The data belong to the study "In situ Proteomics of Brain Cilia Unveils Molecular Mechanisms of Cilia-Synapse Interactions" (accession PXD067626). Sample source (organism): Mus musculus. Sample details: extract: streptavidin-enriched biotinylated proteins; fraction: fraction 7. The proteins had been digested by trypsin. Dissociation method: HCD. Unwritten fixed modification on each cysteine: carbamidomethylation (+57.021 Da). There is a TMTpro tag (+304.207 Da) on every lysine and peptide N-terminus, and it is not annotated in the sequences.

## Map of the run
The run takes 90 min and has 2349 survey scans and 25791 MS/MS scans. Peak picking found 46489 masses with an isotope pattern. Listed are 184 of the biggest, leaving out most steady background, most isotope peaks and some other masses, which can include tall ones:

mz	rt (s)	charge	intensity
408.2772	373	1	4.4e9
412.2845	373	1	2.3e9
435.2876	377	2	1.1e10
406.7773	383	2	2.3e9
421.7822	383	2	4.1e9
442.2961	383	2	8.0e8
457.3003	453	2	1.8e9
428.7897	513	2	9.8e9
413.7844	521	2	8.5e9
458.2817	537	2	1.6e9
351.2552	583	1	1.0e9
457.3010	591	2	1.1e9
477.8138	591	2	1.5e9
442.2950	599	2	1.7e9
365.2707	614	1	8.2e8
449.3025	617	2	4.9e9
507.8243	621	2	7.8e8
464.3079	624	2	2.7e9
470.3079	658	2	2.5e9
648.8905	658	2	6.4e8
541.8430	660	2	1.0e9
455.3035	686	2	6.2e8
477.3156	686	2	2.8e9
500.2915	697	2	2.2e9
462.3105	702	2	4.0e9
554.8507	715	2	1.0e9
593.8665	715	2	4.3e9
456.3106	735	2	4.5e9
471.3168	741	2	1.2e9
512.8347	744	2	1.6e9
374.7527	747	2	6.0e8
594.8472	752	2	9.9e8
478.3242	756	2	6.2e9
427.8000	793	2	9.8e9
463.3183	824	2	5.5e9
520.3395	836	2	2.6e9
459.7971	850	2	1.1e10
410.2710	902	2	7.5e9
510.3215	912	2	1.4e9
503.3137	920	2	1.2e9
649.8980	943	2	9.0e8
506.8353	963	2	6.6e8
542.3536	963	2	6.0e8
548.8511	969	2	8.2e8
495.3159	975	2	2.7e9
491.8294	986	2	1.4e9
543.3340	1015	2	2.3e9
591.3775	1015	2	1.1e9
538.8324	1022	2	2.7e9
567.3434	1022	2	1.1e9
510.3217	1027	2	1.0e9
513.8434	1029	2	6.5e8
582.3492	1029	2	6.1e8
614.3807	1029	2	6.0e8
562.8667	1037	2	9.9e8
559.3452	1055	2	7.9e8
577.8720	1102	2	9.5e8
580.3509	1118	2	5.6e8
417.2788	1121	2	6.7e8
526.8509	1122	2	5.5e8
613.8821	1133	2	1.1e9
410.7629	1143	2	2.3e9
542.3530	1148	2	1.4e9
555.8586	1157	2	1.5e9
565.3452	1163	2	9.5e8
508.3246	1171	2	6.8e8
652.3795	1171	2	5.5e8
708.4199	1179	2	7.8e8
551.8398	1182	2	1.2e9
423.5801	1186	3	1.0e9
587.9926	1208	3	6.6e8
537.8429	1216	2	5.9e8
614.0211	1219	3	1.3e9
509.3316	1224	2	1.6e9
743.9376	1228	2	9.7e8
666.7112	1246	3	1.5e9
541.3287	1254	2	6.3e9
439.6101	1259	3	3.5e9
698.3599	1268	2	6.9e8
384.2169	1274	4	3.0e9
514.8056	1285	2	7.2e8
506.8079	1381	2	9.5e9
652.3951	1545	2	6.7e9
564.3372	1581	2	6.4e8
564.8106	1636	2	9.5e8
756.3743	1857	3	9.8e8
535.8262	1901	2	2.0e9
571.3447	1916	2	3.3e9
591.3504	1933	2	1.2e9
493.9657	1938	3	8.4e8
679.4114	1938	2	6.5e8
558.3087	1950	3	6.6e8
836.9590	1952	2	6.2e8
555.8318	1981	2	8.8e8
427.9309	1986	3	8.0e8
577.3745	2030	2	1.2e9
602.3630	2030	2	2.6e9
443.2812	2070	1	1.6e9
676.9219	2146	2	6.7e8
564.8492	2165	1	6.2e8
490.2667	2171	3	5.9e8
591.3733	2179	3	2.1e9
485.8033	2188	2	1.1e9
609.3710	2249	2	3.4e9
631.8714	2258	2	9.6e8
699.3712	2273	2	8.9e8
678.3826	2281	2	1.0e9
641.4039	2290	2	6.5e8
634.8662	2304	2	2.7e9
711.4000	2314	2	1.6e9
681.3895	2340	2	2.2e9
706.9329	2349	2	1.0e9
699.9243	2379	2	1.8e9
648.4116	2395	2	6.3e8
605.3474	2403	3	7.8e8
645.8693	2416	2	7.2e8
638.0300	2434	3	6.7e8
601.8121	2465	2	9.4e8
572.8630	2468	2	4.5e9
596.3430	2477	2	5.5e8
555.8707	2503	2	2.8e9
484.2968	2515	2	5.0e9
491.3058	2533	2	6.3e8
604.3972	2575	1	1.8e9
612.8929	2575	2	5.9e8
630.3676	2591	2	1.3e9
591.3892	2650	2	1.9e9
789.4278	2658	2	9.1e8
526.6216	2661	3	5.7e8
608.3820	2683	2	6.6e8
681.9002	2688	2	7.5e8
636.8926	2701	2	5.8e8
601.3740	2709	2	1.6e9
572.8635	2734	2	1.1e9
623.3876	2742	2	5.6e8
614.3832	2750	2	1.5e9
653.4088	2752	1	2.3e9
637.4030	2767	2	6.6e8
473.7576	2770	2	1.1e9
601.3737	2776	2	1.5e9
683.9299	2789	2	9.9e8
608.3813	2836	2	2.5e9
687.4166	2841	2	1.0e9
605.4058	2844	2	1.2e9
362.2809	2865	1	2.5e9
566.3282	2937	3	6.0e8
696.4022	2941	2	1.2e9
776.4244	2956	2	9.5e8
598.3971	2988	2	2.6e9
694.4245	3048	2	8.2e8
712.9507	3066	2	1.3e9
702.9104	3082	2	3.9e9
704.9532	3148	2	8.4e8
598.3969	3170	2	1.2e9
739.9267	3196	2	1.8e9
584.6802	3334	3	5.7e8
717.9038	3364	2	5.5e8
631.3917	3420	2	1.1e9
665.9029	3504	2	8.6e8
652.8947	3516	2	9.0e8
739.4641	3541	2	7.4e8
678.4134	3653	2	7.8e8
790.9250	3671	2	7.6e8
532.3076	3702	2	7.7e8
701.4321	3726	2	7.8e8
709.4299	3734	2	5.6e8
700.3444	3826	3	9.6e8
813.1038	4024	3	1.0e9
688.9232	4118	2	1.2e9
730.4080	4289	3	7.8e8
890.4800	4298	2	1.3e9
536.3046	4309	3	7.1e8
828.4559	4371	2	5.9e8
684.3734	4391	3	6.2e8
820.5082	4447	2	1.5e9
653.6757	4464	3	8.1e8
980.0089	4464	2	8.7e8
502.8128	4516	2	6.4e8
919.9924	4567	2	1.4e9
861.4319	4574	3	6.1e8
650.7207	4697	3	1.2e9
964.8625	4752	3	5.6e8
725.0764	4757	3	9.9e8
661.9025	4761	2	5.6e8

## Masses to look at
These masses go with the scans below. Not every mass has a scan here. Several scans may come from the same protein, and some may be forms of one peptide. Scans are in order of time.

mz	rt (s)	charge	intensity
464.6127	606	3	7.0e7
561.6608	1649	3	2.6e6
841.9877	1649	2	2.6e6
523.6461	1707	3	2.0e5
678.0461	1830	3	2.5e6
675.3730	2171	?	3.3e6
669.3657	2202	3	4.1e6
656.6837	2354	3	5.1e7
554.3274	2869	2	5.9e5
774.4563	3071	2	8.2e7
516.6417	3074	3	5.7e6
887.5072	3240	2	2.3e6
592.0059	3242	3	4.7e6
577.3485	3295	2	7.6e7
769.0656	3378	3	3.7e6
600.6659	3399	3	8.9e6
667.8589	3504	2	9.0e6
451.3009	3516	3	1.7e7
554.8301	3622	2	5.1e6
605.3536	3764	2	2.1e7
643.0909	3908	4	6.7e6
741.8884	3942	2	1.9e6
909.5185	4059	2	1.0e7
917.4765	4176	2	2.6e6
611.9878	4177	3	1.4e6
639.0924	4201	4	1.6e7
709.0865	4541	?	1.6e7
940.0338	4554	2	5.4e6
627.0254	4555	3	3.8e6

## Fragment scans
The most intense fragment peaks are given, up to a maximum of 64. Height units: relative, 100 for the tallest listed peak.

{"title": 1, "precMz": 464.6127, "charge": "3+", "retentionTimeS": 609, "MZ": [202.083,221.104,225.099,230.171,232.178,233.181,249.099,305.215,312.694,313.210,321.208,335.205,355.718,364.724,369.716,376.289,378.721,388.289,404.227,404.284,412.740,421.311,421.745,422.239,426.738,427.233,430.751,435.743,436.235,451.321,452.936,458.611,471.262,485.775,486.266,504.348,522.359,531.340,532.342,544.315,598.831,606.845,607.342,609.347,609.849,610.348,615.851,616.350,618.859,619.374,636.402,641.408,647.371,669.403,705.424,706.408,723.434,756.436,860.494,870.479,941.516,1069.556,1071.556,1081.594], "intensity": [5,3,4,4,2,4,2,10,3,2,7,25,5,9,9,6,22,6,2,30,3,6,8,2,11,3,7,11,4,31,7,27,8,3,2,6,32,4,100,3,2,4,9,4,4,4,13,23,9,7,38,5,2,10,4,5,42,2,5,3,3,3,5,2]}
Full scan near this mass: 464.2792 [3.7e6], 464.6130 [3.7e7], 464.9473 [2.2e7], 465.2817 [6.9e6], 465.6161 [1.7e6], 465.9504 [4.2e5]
Putative peptide: VQHSNAK (99%)
Explained peaks:
451.321  y1
522.359  y2
636.402  y3
723.434  y4
860.494  y5
430.751  y5++
404.284  b1
532.342  b2
669.403  b3
335.205  b3++
756.436  b4
378.721  b4++
870.479  b5
435.743  b5++
941.516  b6
471.262  b6++
619.374  y3-NH3
705.424  y4-H2O
706.408  y4-NH3
421.745  y5-H2O++
422.239  y5-NH3++
485.775  y6-H2O++
486.266  y6-NH3++
369.716  b4-H2O++
426.738  b5-H2O++
427.233  b5-NH3++
376.289  a1
504.348  a2
641.408  a3
458.611  parent-H2O+++
202.083  SN internal
225.099  HS internal
305.215  tag ion

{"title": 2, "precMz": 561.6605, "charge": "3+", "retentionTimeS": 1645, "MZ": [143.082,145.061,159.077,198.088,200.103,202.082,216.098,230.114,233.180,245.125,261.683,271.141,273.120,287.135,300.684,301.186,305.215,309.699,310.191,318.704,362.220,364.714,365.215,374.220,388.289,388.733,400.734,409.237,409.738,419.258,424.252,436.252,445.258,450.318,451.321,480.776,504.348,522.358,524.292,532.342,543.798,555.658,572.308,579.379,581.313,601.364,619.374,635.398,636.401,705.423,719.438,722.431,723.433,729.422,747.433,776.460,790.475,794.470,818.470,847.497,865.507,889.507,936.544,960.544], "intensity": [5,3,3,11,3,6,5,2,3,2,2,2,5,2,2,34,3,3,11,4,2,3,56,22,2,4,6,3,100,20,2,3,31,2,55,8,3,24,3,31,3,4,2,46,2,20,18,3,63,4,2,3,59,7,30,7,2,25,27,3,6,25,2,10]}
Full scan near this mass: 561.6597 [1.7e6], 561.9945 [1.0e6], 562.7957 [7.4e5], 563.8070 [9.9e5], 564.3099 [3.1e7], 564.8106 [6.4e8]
Putative peptide: NISQAAASGGAK (99%)
Explained peaks:
451.321  y1
522.358  y2
261.683  y2++
579.379  y3
636.401  y4
318.704  y4++
723.433  y5
362.220  y5++
794.470  y6
865.507  y7
936.544  y8
419.258  b1
532.342  b2
619.374  b3
747.433  b4
818.470  b5
889.507  b6
960.544  b7
310.191  y4-NH3++
705.423  y5-H2O
776.460  y6-H2O
388.733  y6-H2O++
847.497  y7-H2O
424.252  y7-H2O++
524.292  y9-NH3++
601.364  b3-H2O
729.422  b4-H2O
504.348  a2
719.438  a4
790.475  a5
555.658  parent-H2O+++
143.082  AA internal
145.061  SG internal
159.077  AS internal
198.088  SQ-H2O internal
200.103  QA internal
202.082  SGG internal
216.098  SQ internal
230.114  AAS internal
271.141  QAA internal
273.120  ASGG internal
287.135  SQA internal
305.215  tag ion

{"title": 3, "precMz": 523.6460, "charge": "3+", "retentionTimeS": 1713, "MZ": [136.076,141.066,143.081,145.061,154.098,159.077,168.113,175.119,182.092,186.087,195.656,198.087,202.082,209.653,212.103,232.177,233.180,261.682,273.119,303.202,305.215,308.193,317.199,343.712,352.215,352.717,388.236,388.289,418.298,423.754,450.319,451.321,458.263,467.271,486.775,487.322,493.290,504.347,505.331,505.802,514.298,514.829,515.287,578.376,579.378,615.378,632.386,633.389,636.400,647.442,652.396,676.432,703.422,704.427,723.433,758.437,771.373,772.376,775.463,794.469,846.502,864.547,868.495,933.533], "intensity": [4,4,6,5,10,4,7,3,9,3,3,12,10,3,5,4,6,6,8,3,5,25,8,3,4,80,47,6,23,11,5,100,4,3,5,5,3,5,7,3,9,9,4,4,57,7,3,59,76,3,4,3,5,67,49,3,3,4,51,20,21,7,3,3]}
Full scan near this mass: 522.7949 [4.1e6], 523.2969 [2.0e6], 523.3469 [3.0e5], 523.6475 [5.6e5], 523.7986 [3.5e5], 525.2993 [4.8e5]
Against scan 2, this peptide measures about 114.04 Da lighter. The peaks in common include scan 2's y1, y2++, y3, y4, y5 and y6. Moved by the same mass: scan 2's b2 to 418.298 (b1 here), b3 to 505.331 (b2 here), b4 to 633.389 (b3 here), b5 to 704.427 (b4 here), b6 to 775.463 (b5 here).
Putative peptide: ISQAAASGGAK (99%)
Explained peaks:
451.321  y1
261.682  y2++
579.378  y3
636.400  y4
723.433  y5
794.469  y6
418.298  b1
505.331  b2
633.389  b3
704.427  b4
775.463  b5
846.502  b6
933.533  b7
504.347  y2-H2O
487.322  b2-H2O
615.378  b3-H2O
758.437  b5-NH3
676.432  a4
141.066  AS-H2O internal
143.081  AA internal
145.061  SG internal
159.077  AS internal
186.087  GGA internal
202.082  SGG internal
273.119  ASGG internal
305.215  tag ion

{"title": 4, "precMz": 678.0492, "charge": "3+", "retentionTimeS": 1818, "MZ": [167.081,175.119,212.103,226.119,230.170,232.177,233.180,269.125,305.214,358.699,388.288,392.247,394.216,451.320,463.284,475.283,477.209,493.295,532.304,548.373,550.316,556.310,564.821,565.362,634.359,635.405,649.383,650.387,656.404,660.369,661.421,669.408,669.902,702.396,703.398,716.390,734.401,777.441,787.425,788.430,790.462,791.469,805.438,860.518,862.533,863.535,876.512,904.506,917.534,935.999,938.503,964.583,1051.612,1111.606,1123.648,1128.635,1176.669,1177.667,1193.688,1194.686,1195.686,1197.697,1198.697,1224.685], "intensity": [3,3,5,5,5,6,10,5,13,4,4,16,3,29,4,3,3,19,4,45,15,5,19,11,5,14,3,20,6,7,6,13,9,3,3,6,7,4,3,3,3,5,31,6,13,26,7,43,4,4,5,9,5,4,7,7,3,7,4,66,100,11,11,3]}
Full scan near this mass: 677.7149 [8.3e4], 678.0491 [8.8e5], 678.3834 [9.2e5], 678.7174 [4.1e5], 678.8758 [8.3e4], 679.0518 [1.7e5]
Putative peptide: SASPSAVPNGPQSPK (99%)
Explained peaks:
451.320  y1
548.373  y2
635.405  y3
860.518  y5
917.534  y6
1128.635  y8
564.821  y8++
392.247  b1
463.284  b2
550.316  b3
734.401  b5
805.438  b6
904.506  b7
1111.606  y8-NH3
556.310  y8-NH3++
532.304  b3-H2O
716.390  b5-H2O
787.425  b6-H2O
777.441  a6
876.512  a7
269.125  PNG internal
305.214  tag ion
788.430  b6-H2O M+1

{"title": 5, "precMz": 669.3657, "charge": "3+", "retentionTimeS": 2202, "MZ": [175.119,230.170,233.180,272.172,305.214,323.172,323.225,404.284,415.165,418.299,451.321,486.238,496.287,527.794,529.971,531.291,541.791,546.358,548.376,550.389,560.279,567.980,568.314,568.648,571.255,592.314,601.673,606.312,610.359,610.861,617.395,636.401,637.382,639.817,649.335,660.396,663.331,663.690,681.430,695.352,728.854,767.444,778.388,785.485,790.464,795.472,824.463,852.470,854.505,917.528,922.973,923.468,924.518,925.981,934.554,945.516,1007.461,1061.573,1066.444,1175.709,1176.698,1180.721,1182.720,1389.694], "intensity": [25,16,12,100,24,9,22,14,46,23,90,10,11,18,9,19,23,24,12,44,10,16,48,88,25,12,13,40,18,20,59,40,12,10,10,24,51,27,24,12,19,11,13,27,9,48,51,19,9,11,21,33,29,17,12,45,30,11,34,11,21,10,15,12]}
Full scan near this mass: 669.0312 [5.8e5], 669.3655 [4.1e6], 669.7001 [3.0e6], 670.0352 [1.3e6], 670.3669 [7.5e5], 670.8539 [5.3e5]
Putative peptide: LQAPACHENMVK (99%)
Explained peaks:
451.321  y1
550.389  y2
681.430  y3
795.472  y4
924.518  y5
1061.573  y6
531.291  y6++
1389.694  y9
695.352  y9++
418.299  b1
546.358  b2
617.395  b3
785.485  b5
945.516  b6
541.791  b7++
606.312  b8++
663.331  b9++
728.854  b10++
778.388  b11++
663.690  parent-NH3+++
305.214  tag ion

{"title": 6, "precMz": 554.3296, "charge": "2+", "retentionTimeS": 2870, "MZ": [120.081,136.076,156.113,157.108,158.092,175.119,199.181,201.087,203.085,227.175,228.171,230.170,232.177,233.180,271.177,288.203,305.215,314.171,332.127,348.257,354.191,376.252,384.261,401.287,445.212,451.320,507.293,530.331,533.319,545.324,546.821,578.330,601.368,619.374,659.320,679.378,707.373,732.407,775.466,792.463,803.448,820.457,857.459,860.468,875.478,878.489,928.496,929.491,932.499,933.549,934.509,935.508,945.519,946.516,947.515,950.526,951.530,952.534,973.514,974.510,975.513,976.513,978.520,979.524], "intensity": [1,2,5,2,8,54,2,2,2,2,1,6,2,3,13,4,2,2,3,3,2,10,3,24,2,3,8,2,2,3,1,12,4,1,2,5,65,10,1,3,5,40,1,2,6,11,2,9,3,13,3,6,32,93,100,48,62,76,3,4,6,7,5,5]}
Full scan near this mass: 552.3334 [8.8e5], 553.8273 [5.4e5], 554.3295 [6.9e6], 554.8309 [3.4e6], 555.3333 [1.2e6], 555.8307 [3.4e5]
Putative peptide: AMAEILR (99%)
Explained peaks:
175.119  y1
288.203  y2
401.287  y3
530.331  y4
601.368  y5
732.407  y6
376.252  b1
507.293  b2
578.330  b3
707.373  b4
820.457  b5
933.549  b6
157.108  y1-H2O
158.092  y1-NH3
271.177  y2-NH3
384.261  y3-NH3
348.257  a1
679.378  a4
792.463  a5
545.324  parent-H2O++
314.171  AEI internal
332.127  MAE internal
445.212  MAEI internal
305.215  tag ion

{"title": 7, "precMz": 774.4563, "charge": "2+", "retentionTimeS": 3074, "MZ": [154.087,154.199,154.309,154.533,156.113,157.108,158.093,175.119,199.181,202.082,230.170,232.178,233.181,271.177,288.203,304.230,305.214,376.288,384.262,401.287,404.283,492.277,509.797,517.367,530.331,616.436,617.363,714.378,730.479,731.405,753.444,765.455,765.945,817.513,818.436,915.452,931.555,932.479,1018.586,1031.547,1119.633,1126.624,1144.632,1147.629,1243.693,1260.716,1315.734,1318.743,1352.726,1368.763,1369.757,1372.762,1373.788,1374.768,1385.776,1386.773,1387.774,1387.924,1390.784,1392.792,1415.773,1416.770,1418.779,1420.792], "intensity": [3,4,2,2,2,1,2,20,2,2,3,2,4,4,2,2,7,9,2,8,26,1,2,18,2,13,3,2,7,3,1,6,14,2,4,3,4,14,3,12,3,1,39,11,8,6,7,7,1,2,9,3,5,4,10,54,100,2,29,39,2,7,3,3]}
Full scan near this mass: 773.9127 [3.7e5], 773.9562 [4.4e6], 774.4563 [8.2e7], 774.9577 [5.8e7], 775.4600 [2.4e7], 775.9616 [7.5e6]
Putative peptide: VLVNSNSELIR (99%)
Explained peaks:
175.119  y1
288.203  y2
401.287  y3
530.331  y4
617.363  y5
731.405  y6
818.436  y7
932.479  y8
1031.547  y9
1144.632  y10
404.283  b1
517.367  b2
616.436  b3
730.479  b4
817.513  b5
931.555  b6
1018.586  b7
1147.629  b8
1260.716  b9
1373.788  b10
157.108  y1-H2O
158.093  y1-NH3
271.177  y2-NH3
384.262  y3-NH3
714.378  y6-NH3
915.452  y8-NH3
1126.624  y10-H2O
1243.693  b9-NH3
376.288  a1
1119.633  a8
765.455  parent-H2O++
765.945  parent-NH3++
202.082  NS internal
305.214  tag ion

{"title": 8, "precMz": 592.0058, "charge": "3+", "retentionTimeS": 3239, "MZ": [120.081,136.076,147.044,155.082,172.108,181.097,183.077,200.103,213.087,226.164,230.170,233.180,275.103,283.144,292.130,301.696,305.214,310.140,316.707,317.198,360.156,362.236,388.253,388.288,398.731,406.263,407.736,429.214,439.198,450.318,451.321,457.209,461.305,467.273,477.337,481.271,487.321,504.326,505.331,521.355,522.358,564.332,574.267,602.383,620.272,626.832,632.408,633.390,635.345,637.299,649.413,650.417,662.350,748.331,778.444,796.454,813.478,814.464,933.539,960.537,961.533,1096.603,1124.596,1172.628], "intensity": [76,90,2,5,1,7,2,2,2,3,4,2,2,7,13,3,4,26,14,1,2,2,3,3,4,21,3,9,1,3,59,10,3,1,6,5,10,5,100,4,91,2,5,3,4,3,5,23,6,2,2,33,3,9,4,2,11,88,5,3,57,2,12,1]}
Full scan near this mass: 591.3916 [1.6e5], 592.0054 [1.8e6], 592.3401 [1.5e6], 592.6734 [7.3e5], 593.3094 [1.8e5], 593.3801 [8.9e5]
Putative peptide: TVPPDFYQAK (99%)
Explained peaks:
451.321  y1
226.164  y1++
522.358  y2
650.417  y3
813.478  y4
1172.628  y7
635.345  y8++
406.263  b1
505.331  b2
602.383  b3
814.464  b5
961.533  b6
1124.596  b7
632.408  y3-H2O
633.390  y3-NH3
317.198  y3-NH3++
398.731  y4-NH3++
626.832  y8-NH3++
487.321  b2-H2O
796.454  b5-H2O
477.337  a2
933.539  a6
1096.603  a7
172.108  QA-CO internal
200.103  QA internal
213.087  PD internal
292.130  YQ internal
310.140  PPD internal
360.156  PDF internal
439.198  FYQ internal
457.209  PPDF internal
620.272  PPDFY internal
748.331  PPDFYQ internal
120.081  immonium F
136.076  immonium Y
305.214  tag ion

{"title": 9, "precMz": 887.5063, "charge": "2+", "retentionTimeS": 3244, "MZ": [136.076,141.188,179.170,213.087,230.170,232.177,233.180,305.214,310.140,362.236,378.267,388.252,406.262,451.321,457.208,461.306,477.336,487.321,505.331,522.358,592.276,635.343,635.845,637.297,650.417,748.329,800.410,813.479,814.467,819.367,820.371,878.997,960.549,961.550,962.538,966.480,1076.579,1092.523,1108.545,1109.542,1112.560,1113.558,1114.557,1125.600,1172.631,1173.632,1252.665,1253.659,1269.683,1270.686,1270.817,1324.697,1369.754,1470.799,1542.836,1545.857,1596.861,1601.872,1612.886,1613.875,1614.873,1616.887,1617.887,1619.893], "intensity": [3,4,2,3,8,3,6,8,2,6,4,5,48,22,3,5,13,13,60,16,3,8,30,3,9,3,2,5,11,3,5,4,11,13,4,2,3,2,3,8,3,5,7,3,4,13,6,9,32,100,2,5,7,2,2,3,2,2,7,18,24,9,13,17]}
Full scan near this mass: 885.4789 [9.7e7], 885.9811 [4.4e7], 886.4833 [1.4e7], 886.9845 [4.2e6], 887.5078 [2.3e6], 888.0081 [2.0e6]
Same neutral mass as scan 8, in a different charge state and at about the same time. Shared peaks include that scan's b2, b5, y1, y2, y3, y4, y7 and y8++.
Putative peptide: TVPPDFYQAK (99%)
Explained peaks:
451.321  y1
522.358  y2
650.417  y3
813.479  y4
960.549  y5
1172.631  y7
1269.683  y8
635.343  y8++
406.262  b1
505.331  b2
814.467  b5
1252.665  b8
487.321  b2-H2O
378.267  a1
477.336  a2
878.997  parent-NH3++
213.087  PD internal
310.140  PPD internal
457.208  PPDF internal
748.329  PPDFYQ internal
136.076  immonium Y
305.214  tag ion
961.550  y5 M+1
1253.659  b8 M+1

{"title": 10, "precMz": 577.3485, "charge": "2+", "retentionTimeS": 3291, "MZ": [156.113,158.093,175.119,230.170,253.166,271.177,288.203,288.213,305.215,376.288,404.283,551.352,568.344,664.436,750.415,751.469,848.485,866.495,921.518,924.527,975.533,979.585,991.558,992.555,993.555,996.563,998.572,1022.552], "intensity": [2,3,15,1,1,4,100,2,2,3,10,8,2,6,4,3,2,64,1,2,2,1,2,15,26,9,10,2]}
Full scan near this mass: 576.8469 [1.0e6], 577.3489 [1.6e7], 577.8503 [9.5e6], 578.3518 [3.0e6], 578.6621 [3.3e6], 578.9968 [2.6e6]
Putative peptide: VFISDIR (99%)
Explained peaks:
175.119  y1
288.203  y2
750.415  y6
404.283  b1
551.352  b2
664.436  b3
751.469  b4
866.495  b5
979.585  b6
158.093  y1-NH3
271.177  y2-NH3
848.485  b5-H2O
376.288  a1
568.344  parent-H2O++
305.215  tag ion

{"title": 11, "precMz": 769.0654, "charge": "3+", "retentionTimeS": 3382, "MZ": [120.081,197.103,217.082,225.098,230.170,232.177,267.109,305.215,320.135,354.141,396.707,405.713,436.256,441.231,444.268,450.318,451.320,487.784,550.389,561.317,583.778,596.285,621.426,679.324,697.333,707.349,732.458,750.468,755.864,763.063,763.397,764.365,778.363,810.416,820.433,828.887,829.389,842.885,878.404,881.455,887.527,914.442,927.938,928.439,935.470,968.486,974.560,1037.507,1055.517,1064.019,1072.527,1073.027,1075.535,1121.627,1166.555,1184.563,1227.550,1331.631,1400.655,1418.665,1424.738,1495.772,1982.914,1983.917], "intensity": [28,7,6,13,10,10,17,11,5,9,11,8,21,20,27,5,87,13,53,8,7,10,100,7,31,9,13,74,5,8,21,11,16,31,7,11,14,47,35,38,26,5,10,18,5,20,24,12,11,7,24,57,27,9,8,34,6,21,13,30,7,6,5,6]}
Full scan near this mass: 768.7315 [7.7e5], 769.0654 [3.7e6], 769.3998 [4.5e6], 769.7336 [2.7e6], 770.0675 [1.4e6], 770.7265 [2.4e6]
Putative peptide: MCTLASSEFSHEAVK (99%)
Explained peaks:
451.320  y1
550.389  y2
621.426  y3
750.468  y4
887.527  y5
444.268  y5++
974.560  y6
487.784  y6++
1121.627  y7
561.317  y7++
1424.738  y10
1495.772  y11
935.470  y14++
436.256  b1
596.285  b2
697.333  b3
810.416  b4
881.455  b5
968.486  b6
1055.517  b7
1184.563  b8
1331.631  b9
1418.665  b10
778.363  b11++
842.885  b12++
878.404  b13++
927.938  b14++
732.458  y4-H2O
679.324  b3-H2O
1037.507  b7-H2O
1166.555  b8-H2O
1400.655  b10-H2O
763.063  parent-H2O+++
763.397  parent-NH3+++
197.103  SH-CO internal
217.082  SE internal
225.098  SH internal
267.109  HE internal
354.141  SHE internal
120.081  immonium F
305.215  tag ion
928.439  b14++ M+1

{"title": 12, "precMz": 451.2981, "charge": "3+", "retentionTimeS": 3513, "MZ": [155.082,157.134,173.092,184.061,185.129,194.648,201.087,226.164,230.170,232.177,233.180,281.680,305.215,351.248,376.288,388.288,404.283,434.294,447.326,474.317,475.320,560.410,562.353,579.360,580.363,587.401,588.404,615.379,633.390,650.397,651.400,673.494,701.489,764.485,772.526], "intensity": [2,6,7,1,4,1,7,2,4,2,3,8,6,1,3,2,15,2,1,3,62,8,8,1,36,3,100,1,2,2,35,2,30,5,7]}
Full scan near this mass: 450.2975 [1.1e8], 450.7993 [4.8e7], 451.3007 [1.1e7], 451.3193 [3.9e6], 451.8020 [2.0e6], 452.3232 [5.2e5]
Putative peptide: VAILAEK (99%)
Explained peaks:
226.164  y1++
580.363  y2
651.400  y3
764.485  y4
404.283  b1
475.320  b2
588.404  b3
701.489  b4
772.526  b5
434.294  y1-NH3
562.353  y2-H2O
281.680  y2-H2O++
633.390  y3-H2O
376.288  a1
447.326  a2
560.410  a3
673.494  a4
157.134  AI-CO internal
173.092  AE-CO internal
185.129  AI internal
201.087  AE internal
305.215  tag ion

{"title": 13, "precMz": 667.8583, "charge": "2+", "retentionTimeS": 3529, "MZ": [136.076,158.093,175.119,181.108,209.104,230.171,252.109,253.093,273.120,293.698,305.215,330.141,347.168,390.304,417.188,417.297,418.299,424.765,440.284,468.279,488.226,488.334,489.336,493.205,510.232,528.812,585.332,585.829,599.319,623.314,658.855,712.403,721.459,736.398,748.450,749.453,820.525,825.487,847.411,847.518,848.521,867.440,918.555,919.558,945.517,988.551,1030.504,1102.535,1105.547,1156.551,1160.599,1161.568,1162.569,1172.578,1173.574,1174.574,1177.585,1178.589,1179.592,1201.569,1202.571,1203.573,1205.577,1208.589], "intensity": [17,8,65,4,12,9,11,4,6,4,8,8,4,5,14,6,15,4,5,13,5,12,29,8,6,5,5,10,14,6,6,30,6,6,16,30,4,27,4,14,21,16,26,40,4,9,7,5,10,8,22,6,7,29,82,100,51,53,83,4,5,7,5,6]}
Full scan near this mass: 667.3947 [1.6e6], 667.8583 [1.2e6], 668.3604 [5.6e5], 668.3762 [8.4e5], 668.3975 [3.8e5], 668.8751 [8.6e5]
Putative peptide: YMLLYGDR (99%)
Explained peaks:
175.119  y1
347.168  y3
510.232  y4
623.314  y5
736.398  y6
867.440  y7
468.279  b1
599.319  b2
712.403  b3
825.487  b4
988.551  b5
1160.599  b7
158.093  y1-NH3
273.120  y2-NH3
330.141  y3-NH3
493.205  y4-NH3
440.284  a1
658.855  parent-H2O++
136.076  immonium Y
305.215  tag ion

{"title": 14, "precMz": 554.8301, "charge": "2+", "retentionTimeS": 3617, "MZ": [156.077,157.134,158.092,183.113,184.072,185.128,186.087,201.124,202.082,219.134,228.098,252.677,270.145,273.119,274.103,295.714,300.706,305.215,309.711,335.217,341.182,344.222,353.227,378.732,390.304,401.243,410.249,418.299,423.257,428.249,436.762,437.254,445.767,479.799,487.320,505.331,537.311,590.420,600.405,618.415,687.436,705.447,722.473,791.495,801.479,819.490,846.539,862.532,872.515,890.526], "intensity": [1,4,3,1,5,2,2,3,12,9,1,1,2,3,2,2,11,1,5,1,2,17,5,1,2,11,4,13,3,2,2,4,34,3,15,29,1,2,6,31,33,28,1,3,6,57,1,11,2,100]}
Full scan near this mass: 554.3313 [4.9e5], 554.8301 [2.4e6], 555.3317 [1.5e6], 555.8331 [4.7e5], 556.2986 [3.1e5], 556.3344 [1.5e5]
Putative peptide: LSLSNAIS (99%)
Explained peaks:
219.134  y2
418.299  b1
505.331  b2
618.415  b3
705.447  b4
819.490  b5
890.526  b6
201.124  y2-H2O
487.320  b2-H2O
600.405  b3-H2O
687.436  b4-H2O
801.479  b5-H2O
872.515  b6-H2O
390.304  a1
590.420  a3
791.495  a5
862.532  a6
157.134  AI-CO internal
158.092  NA-CO internal
184.072  SN-H2O internal
185.128  AI internal
186.087  NA internal
202.082  SN internal
273.119  SNA internal
305.215  tag ion

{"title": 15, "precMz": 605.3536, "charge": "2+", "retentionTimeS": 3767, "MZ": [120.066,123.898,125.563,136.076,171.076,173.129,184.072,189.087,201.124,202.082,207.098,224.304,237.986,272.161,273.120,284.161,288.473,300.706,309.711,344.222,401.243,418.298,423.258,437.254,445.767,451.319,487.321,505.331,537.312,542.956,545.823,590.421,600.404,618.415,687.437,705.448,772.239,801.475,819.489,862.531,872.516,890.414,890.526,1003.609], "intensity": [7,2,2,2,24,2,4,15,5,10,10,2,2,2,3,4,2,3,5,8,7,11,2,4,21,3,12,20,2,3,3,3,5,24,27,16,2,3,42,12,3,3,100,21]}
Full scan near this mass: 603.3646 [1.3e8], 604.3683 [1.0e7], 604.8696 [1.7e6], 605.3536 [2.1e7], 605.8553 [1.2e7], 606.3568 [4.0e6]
Compared with scan 14, the neutral mass is about 101.05 Da heavier. The peaks in common include that scan's b1, b2, b3, b4, b5 and b6.
Putative peptide: LSLSNAIST (99%)
Explained peaks:
120.066  y1
207.098  y2
418.298  b1
505.331  b2
618.415  b3
705.448  b4
819.489  b5
890.526  b6
1003.609  b7
189.087  y2-H2O
487.321  b2-H2O
600.404  b3-H2O
687.437  b4-H2O
801.475  b5-H2O
872.516  b6-H2O
590.421  a3
862.531  a6
173.129  SL-CO internal
184.072  SN-H2O internal
201.124  SL internal
202.082  SN internal
272.161  AIS internal
273.120  SNA internal

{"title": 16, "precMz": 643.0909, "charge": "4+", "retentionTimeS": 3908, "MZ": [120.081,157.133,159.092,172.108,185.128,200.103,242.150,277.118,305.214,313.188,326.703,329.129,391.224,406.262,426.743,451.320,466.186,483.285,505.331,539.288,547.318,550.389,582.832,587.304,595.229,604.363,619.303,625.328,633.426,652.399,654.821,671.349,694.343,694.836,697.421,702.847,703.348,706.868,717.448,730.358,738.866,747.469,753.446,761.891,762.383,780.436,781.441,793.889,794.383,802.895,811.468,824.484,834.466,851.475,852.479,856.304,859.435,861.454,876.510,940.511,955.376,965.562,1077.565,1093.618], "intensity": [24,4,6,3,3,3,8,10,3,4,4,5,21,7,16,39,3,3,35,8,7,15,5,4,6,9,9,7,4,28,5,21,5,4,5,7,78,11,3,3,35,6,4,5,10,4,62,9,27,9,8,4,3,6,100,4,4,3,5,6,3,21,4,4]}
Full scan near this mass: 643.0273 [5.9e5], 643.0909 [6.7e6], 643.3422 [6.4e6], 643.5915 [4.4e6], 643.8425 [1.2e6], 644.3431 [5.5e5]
Putative peptide: TVFEALQAPACHENM(ox)VK (99%)
Explained peaks:
451.320  y1
550.389  y2
697.421  y3
811.468  y4
940.511  y5
1077.565  y6
539.288  y6++
619.303  y7++
654.821  y8++
703.348  y9++
738.866  y10++
802.895  y11++
859.435  y12++
406.262  b1
505.331  b2
652.399  b3
781.441  b4
852.479  b5
965.562  b6
1093.618  b7
633.426  y3-CH4SO
747.469  y4-CH4SO
876.510  y5-CH4SO
587.304  y7-CH4SO++
671.349  y9-CH4SO++
694.343  y9-H2O++
694.836  y9-NH3++
706.868  y10-CH4SO++
730.358  y10-NH3++
793.889  y11-H2O++
794.383  y11-NH3++
834.466  b5-H2O
753.446  a4
824.484  a5
157.133  AL-CO internal
172.108  QA-CO internal
185.128  AL internal
200.103  QA internal
242.150  LQ internal
277.118  FE internal
313.188  ALQ internal
329.129  PAC internal
466.186  PACH internal
595.229  PACHE internal
120.081  immonium F
305.214  tag ion

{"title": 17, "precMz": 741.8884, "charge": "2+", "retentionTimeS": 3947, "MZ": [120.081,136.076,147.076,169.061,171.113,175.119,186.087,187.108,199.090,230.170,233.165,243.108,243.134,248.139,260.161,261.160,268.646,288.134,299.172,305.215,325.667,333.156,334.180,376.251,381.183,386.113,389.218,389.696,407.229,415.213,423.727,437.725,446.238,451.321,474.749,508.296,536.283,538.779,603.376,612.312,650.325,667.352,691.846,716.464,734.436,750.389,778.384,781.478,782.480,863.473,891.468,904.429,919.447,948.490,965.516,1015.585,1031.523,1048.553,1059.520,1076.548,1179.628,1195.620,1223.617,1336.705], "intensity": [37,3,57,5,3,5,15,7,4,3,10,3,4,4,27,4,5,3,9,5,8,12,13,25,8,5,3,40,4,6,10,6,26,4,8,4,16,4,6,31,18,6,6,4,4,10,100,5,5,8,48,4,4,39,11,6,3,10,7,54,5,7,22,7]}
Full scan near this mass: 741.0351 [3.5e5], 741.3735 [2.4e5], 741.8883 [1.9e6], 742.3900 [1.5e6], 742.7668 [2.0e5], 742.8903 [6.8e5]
Putative peptide: ACNQLGQFLQ (99%)
Explained peaks:
147.076  y1
260.161  y2
407.229  y3
376.251  b1
536.283  b2
650.325  b3
778.384  b4
891.468  b5
948.490  b6
1076.548  b7
1223.617  b8
1336.705  b9
243.134  y2-NH3
389.218  y3-H2O
1059.520  b7-NH3
750.389  a4
863.473  a5
1048.553  a7
1195.620  a8
171.113  LG internal
186.087  GQ internal
233.165  FL-CO internal
243.108  NQ internal
261.160  FL internal
299.172  QLG internal
333.156  GQF internal
446.238  LGQF internal
120.081  immonium F
305.215  tag ion

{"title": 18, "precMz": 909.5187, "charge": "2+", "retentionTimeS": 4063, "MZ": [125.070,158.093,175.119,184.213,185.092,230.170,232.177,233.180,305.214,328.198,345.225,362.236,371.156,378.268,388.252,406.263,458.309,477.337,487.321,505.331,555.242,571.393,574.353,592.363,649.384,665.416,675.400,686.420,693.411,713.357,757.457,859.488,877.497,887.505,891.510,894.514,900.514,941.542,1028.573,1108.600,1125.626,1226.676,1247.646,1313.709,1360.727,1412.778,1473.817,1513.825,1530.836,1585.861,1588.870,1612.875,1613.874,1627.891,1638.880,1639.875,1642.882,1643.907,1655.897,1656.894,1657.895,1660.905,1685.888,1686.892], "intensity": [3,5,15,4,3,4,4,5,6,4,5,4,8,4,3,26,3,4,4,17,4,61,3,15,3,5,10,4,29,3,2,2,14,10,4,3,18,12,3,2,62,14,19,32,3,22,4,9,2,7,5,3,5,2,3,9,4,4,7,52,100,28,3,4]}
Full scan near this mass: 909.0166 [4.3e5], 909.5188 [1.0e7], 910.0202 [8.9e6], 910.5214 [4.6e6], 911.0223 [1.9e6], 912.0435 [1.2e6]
Putative peptide: TVSTPSPSADLLGLR (99%)
Explained peaks:
175.119  y1
345.225  y3
458.309  y4
571.393  y5
686.420  y6
757.457  y7
941.542  y9
1028.573  y10
1125.626  y11
1226.676  y12
1313.709  y13
1412.778  y14
406.263  b1
505.331  b2
592.363  b3
693.411  b4
877.497  b6
1247.646  b10
1360.727  b11
1473.817  b12
1530.836  b13
1643.907  b14
158.093  y1-NH3
328.198  y3-NH3
1108.600  y11-NH3
487.321  b2-H2O
574.353  b3-H2O
675.400  b4-H2O
859.488  b6-H2O
378.268  a1
477.337  a2
665.416  a4
900.514  parent-H2O++
185.092  PS internal
371.156  PSAD internal
555.242  PSPSAD internal
305.214  tag ion

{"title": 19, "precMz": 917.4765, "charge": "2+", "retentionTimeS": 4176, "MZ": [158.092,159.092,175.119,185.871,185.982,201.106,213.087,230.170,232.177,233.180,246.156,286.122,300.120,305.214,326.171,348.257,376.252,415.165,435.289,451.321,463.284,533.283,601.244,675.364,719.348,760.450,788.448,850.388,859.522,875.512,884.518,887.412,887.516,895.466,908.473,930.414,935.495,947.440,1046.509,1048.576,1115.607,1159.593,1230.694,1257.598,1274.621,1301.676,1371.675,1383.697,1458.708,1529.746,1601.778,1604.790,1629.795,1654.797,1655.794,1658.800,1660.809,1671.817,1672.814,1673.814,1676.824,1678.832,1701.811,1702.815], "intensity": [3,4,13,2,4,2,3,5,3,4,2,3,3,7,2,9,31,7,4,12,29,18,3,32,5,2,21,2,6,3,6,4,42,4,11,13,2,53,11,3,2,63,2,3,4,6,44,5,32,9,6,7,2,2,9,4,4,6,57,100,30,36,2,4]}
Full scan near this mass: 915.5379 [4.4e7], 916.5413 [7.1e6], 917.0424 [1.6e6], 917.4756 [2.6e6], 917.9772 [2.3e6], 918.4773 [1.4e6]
Putative peptide: ASPDLVPMGEWTAR (99%)
Explained peaks:
175.119  y1
246.156  y2
533.283  y4
719.348  y6
850.388  y7
947.440  y8
1046.509  y9
1159.593  y10
1274.621  y11
1371.675  y12
1458.708  y13
376.252  b1
463.284  b2
675.364  b4
788.448  b5
887.516  b6
1115.607  b8
1301.676  b10
158.092  y1-NH3
930.414  y8-NH3
1257.598  y11-NH3
348.257  a1
435.289  a2
760.450  a5
859.522  a6
908.473  parent-H2O++
213.087  PD internal
286.122  PMG internal
300.120  SPD internal
326.171  PDL internal
415.165  PMGE internal
601.244  PMGEW internal
159.092  immonium W
305.214  tag ion

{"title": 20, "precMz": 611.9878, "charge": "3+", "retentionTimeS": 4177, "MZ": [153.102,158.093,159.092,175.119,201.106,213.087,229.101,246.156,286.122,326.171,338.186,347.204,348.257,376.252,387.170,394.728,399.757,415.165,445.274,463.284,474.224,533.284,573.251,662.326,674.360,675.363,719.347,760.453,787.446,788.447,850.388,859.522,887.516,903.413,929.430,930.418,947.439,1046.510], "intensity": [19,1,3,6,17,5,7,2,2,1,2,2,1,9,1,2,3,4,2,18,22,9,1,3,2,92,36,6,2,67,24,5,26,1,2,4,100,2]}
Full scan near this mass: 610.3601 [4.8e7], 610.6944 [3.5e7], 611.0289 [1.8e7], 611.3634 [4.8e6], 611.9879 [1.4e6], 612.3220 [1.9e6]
The same neutral mass as scan 19, at another charge and at about the same time. Shared peaks include scan 19's b6, y1, y2, y4, y6, y7, y8 and y9.
Putative peptide: ASPDLVPMGEWTAR (99%)
Explained peaks:
175.119  y1
246.156  y2
347.204  y3
533.284  y4
662.326  y5
719.347  y6
850.388  y7
947.439  y8
474.224  y8++
1046.510  y9
376.252  b1
463.284  b2
675.363  b4
788.447  b5
887.516  b6
158.093  y1-NH3
929.430  y8-H2O
930.418  y8-NH3
445.274  b2-H2O
348.257  a1
760.453  a5
859.522  a6
201.106  PM-CO internal
213.087  PD internal
229.101  PM internal
286.122  PMG internal
326.171  PDL internal
415.165  PMGE internal
159.092  immonium W

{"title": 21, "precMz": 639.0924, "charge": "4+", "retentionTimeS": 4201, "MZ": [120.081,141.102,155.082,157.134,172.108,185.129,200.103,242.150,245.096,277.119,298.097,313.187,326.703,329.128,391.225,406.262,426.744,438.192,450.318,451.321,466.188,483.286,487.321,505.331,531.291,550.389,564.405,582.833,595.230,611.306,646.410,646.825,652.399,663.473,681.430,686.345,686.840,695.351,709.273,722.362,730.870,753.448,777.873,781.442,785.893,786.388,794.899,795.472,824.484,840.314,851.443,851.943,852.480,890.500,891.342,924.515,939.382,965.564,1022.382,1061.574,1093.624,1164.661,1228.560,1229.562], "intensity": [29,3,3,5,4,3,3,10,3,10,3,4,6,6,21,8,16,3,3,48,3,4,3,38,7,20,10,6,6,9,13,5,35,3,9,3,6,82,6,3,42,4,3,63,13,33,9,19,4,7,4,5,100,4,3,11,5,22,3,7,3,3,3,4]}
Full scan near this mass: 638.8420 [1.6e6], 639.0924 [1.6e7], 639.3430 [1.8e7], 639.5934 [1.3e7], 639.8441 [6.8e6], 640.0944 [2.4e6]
Against scan 16, this peptide measures about 15.99 Da lighter. The peaks in common include that scan's b2, b3, b4, b5, b6, b7, y1 and y2. Moved by the same mass, divided by the ion's charge: that scan's y3 to 681.430, y4 to 795.472, y5 to 924.515, y6 to 1061.574, y6++ to 531.291.
Putative peptide: TVFEALQAPACHENMVK (99%)
Explained peaks:
451.321  y1
550.389  y2
681.430  y3
795.472  y4
924.515  y5
1061.574  y6
531.291  y6++
611.306  y7++
646.825  y8++
695.351  y9++
730.870  y10++
794.899  y11++
851.443  y12++
406.262  b1
505.331  b2
652.399  b3
781.442  b4
852.480  b5
965.564  b6
1093.624  b7
1164.661  b8
686.345  y9-H2O++
686.840  y9-NH3++
722.362  y10-NH3++
785.893  y11-H2O++
786.388  y11-NH3++
487.321  b2-H2O
753.448  a4
824.484  a5
157.134  AL-CO internal
172.108  QA-CO internal
185.129  AL internal
200.103  QA internal
242.150  LQ internal
277.119  FE internal
298.097  CH internal
313.187  ALQ internal
329.128  PAC internal
466.188  PACH internal
595.230  PACHE internal
709.273  PACHEN internal
120.081  immonium F
851.943  y12++ M+1

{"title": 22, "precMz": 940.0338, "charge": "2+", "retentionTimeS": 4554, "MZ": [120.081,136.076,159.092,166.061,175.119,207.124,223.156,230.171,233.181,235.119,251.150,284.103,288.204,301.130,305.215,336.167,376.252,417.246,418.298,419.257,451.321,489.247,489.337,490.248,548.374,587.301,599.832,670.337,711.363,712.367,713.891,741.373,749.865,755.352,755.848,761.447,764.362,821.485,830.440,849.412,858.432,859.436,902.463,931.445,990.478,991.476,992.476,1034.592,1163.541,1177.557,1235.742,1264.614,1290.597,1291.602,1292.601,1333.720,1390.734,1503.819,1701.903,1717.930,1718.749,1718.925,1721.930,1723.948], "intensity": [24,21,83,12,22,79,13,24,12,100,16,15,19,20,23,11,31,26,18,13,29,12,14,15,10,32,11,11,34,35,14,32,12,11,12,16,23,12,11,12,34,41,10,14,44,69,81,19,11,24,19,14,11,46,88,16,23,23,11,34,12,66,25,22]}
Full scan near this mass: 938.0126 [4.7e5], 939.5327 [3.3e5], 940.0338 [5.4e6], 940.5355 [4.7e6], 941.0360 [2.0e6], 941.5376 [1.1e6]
Putative peptide: ALGFQNVVTIDELR (90%)
Explained peaks:
175.119  y1
288.204  y2
417.246  y3
1333.720  y11
1390.734  y12
1503.819  y13
376.252  b1
489.337  b2
821.485  b5
1034.592  b7
120.081  immonium F
305.215  tag ion

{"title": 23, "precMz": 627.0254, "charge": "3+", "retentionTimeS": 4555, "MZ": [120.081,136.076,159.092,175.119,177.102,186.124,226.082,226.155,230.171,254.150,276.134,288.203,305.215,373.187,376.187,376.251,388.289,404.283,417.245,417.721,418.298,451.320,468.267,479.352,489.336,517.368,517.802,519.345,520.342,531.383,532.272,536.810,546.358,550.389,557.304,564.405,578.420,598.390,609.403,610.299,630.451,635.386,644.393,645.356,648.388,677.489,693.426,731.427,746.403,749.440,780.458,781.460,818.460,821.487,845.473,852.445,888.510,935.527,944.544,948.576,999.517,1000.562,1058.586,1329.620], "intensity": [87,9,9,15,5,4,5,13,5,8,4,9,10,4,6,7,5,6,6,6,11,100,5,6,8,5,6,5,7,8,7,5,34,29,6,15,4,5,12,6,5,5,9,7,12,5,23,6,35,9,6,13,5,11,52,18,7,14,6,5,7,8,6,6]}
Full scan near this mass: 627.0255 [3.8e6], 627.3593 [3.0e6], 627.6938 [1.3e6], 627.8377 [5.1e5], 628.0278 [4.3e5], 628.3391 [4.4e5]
Same neutral mass as scan 22, at another charge and at about the same time. The peaks in common include that scan's b1, b2, b5, y1, y2 and y3.
Putative peptide: ALGFQNVVTIDELR (99%)
Explained peaks:
175.119  y1
288.203  y2
417.245  y3
532.272  y4
645.356  y5
746.403  y6
845.473  y7
944.544  y8
1058.586  y9
376.251  b1
489.336  b2
546.358  b3
693.426  b4
821.487  b5
935.527  b6
276.134  FQ internal
120.081  immonium F
305.215  tag ion

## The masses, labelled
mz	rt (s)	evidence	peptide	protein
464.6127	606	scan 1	VQHSNAK	Ap2a1 (or a close relative)
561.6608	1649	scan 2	NISQAAASGGAK	Dync1h1
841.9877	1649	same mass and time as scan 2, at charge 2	NISQAAASGGAK	Dync1h1
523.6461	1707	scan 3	ISQAAASGGAK	Dync1h1
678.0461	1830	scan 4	SASPSAVPNGPQSPK	Fnbp1
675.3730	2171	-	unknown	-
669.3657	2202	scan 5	LQAPACHENMVK	Ap2a1
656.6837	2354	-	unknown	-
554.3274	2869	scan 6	AMAEILR	Grm3 (or a close relative)
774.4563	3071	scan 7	VLVNSNSELIR	Ap2a1 (or a close relative)
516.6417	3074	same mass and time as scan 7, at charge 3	VLVNSNSELIR	Ap2a1 (or a close relative)
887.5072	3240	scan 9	TVPPDFYQAK	Grm3
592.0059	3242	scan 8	TVPPDFYQAK	Grm3
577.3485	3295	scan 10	VFISDIR	Ap2a1 (or a close relative)
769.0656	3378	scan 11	MCTLASSEFSHEAVK	Ap2a1 (or a close relative)
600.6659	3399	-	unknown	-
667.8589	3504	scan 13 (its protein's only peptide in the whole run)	YMLLYGDR	Cntnap1 (rests on one peptide)
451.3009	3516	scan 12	VAILAEK	Ap2a1 (or a close relative)
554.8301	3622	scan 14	LSLSNAIS	Dync1h1
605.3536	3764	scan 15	LSLSNAIST	Dync1h1
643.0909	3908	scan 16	TVFEALQAPACHENM(ox)VK	Ap2a1
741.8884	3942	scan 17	ACNQLGQFLQ	Ap2a1 (or a close relative)
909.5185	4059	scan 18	TVSTPSPSADLLGLR	Ap2a1
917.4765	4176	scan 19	ASPDLVPMGEWTAR	Ap2a1
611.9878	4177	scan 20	ASPDLVPMGEWTAR	Ap2a1
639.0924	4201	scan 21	TVFEALQAPACHENMVK	Ap2a1
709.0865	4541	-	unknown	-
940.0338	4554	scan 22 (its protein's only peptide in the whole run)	ALGFQNVVTIDELR	Hdhd5 (rests on one peptide)
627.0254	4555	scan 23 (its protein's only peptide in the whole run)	ALGFQNVVTIDELR	Hdhd5 (rests on one peptide)

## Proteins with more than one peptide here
- Scans 1, 5, 7, 10, 11, 12, 16, 17, 18, 19, 20 and 21: 10 peptides of AP-2 complex subunit alpha-1 (Ap2a1, P17426). These scans cover residues 15-21, 100-110, 178-191, 300-306, 330-339, 353-367, 428-434, 482-498 and 650-664 of its 977 residues. 6 of the peptides could also come from a close relative.
- Scans 2, 3, 14 and 15: 4 peptides of Cytoplasmic dynein 1 heavy chain 1 (Dync1h1, Q9JHU4). These scans cover residues 4489-4500 and 4573-4581 of its 4644 residues.
- Scans 6, 8 and 9: 2 peptides of Metabotropic glutamate receptor 3 (Grm3, Q9QYS2). These scans cover residues 190-206 of its 879 residues. 1 of the peptides could also come from a close relative.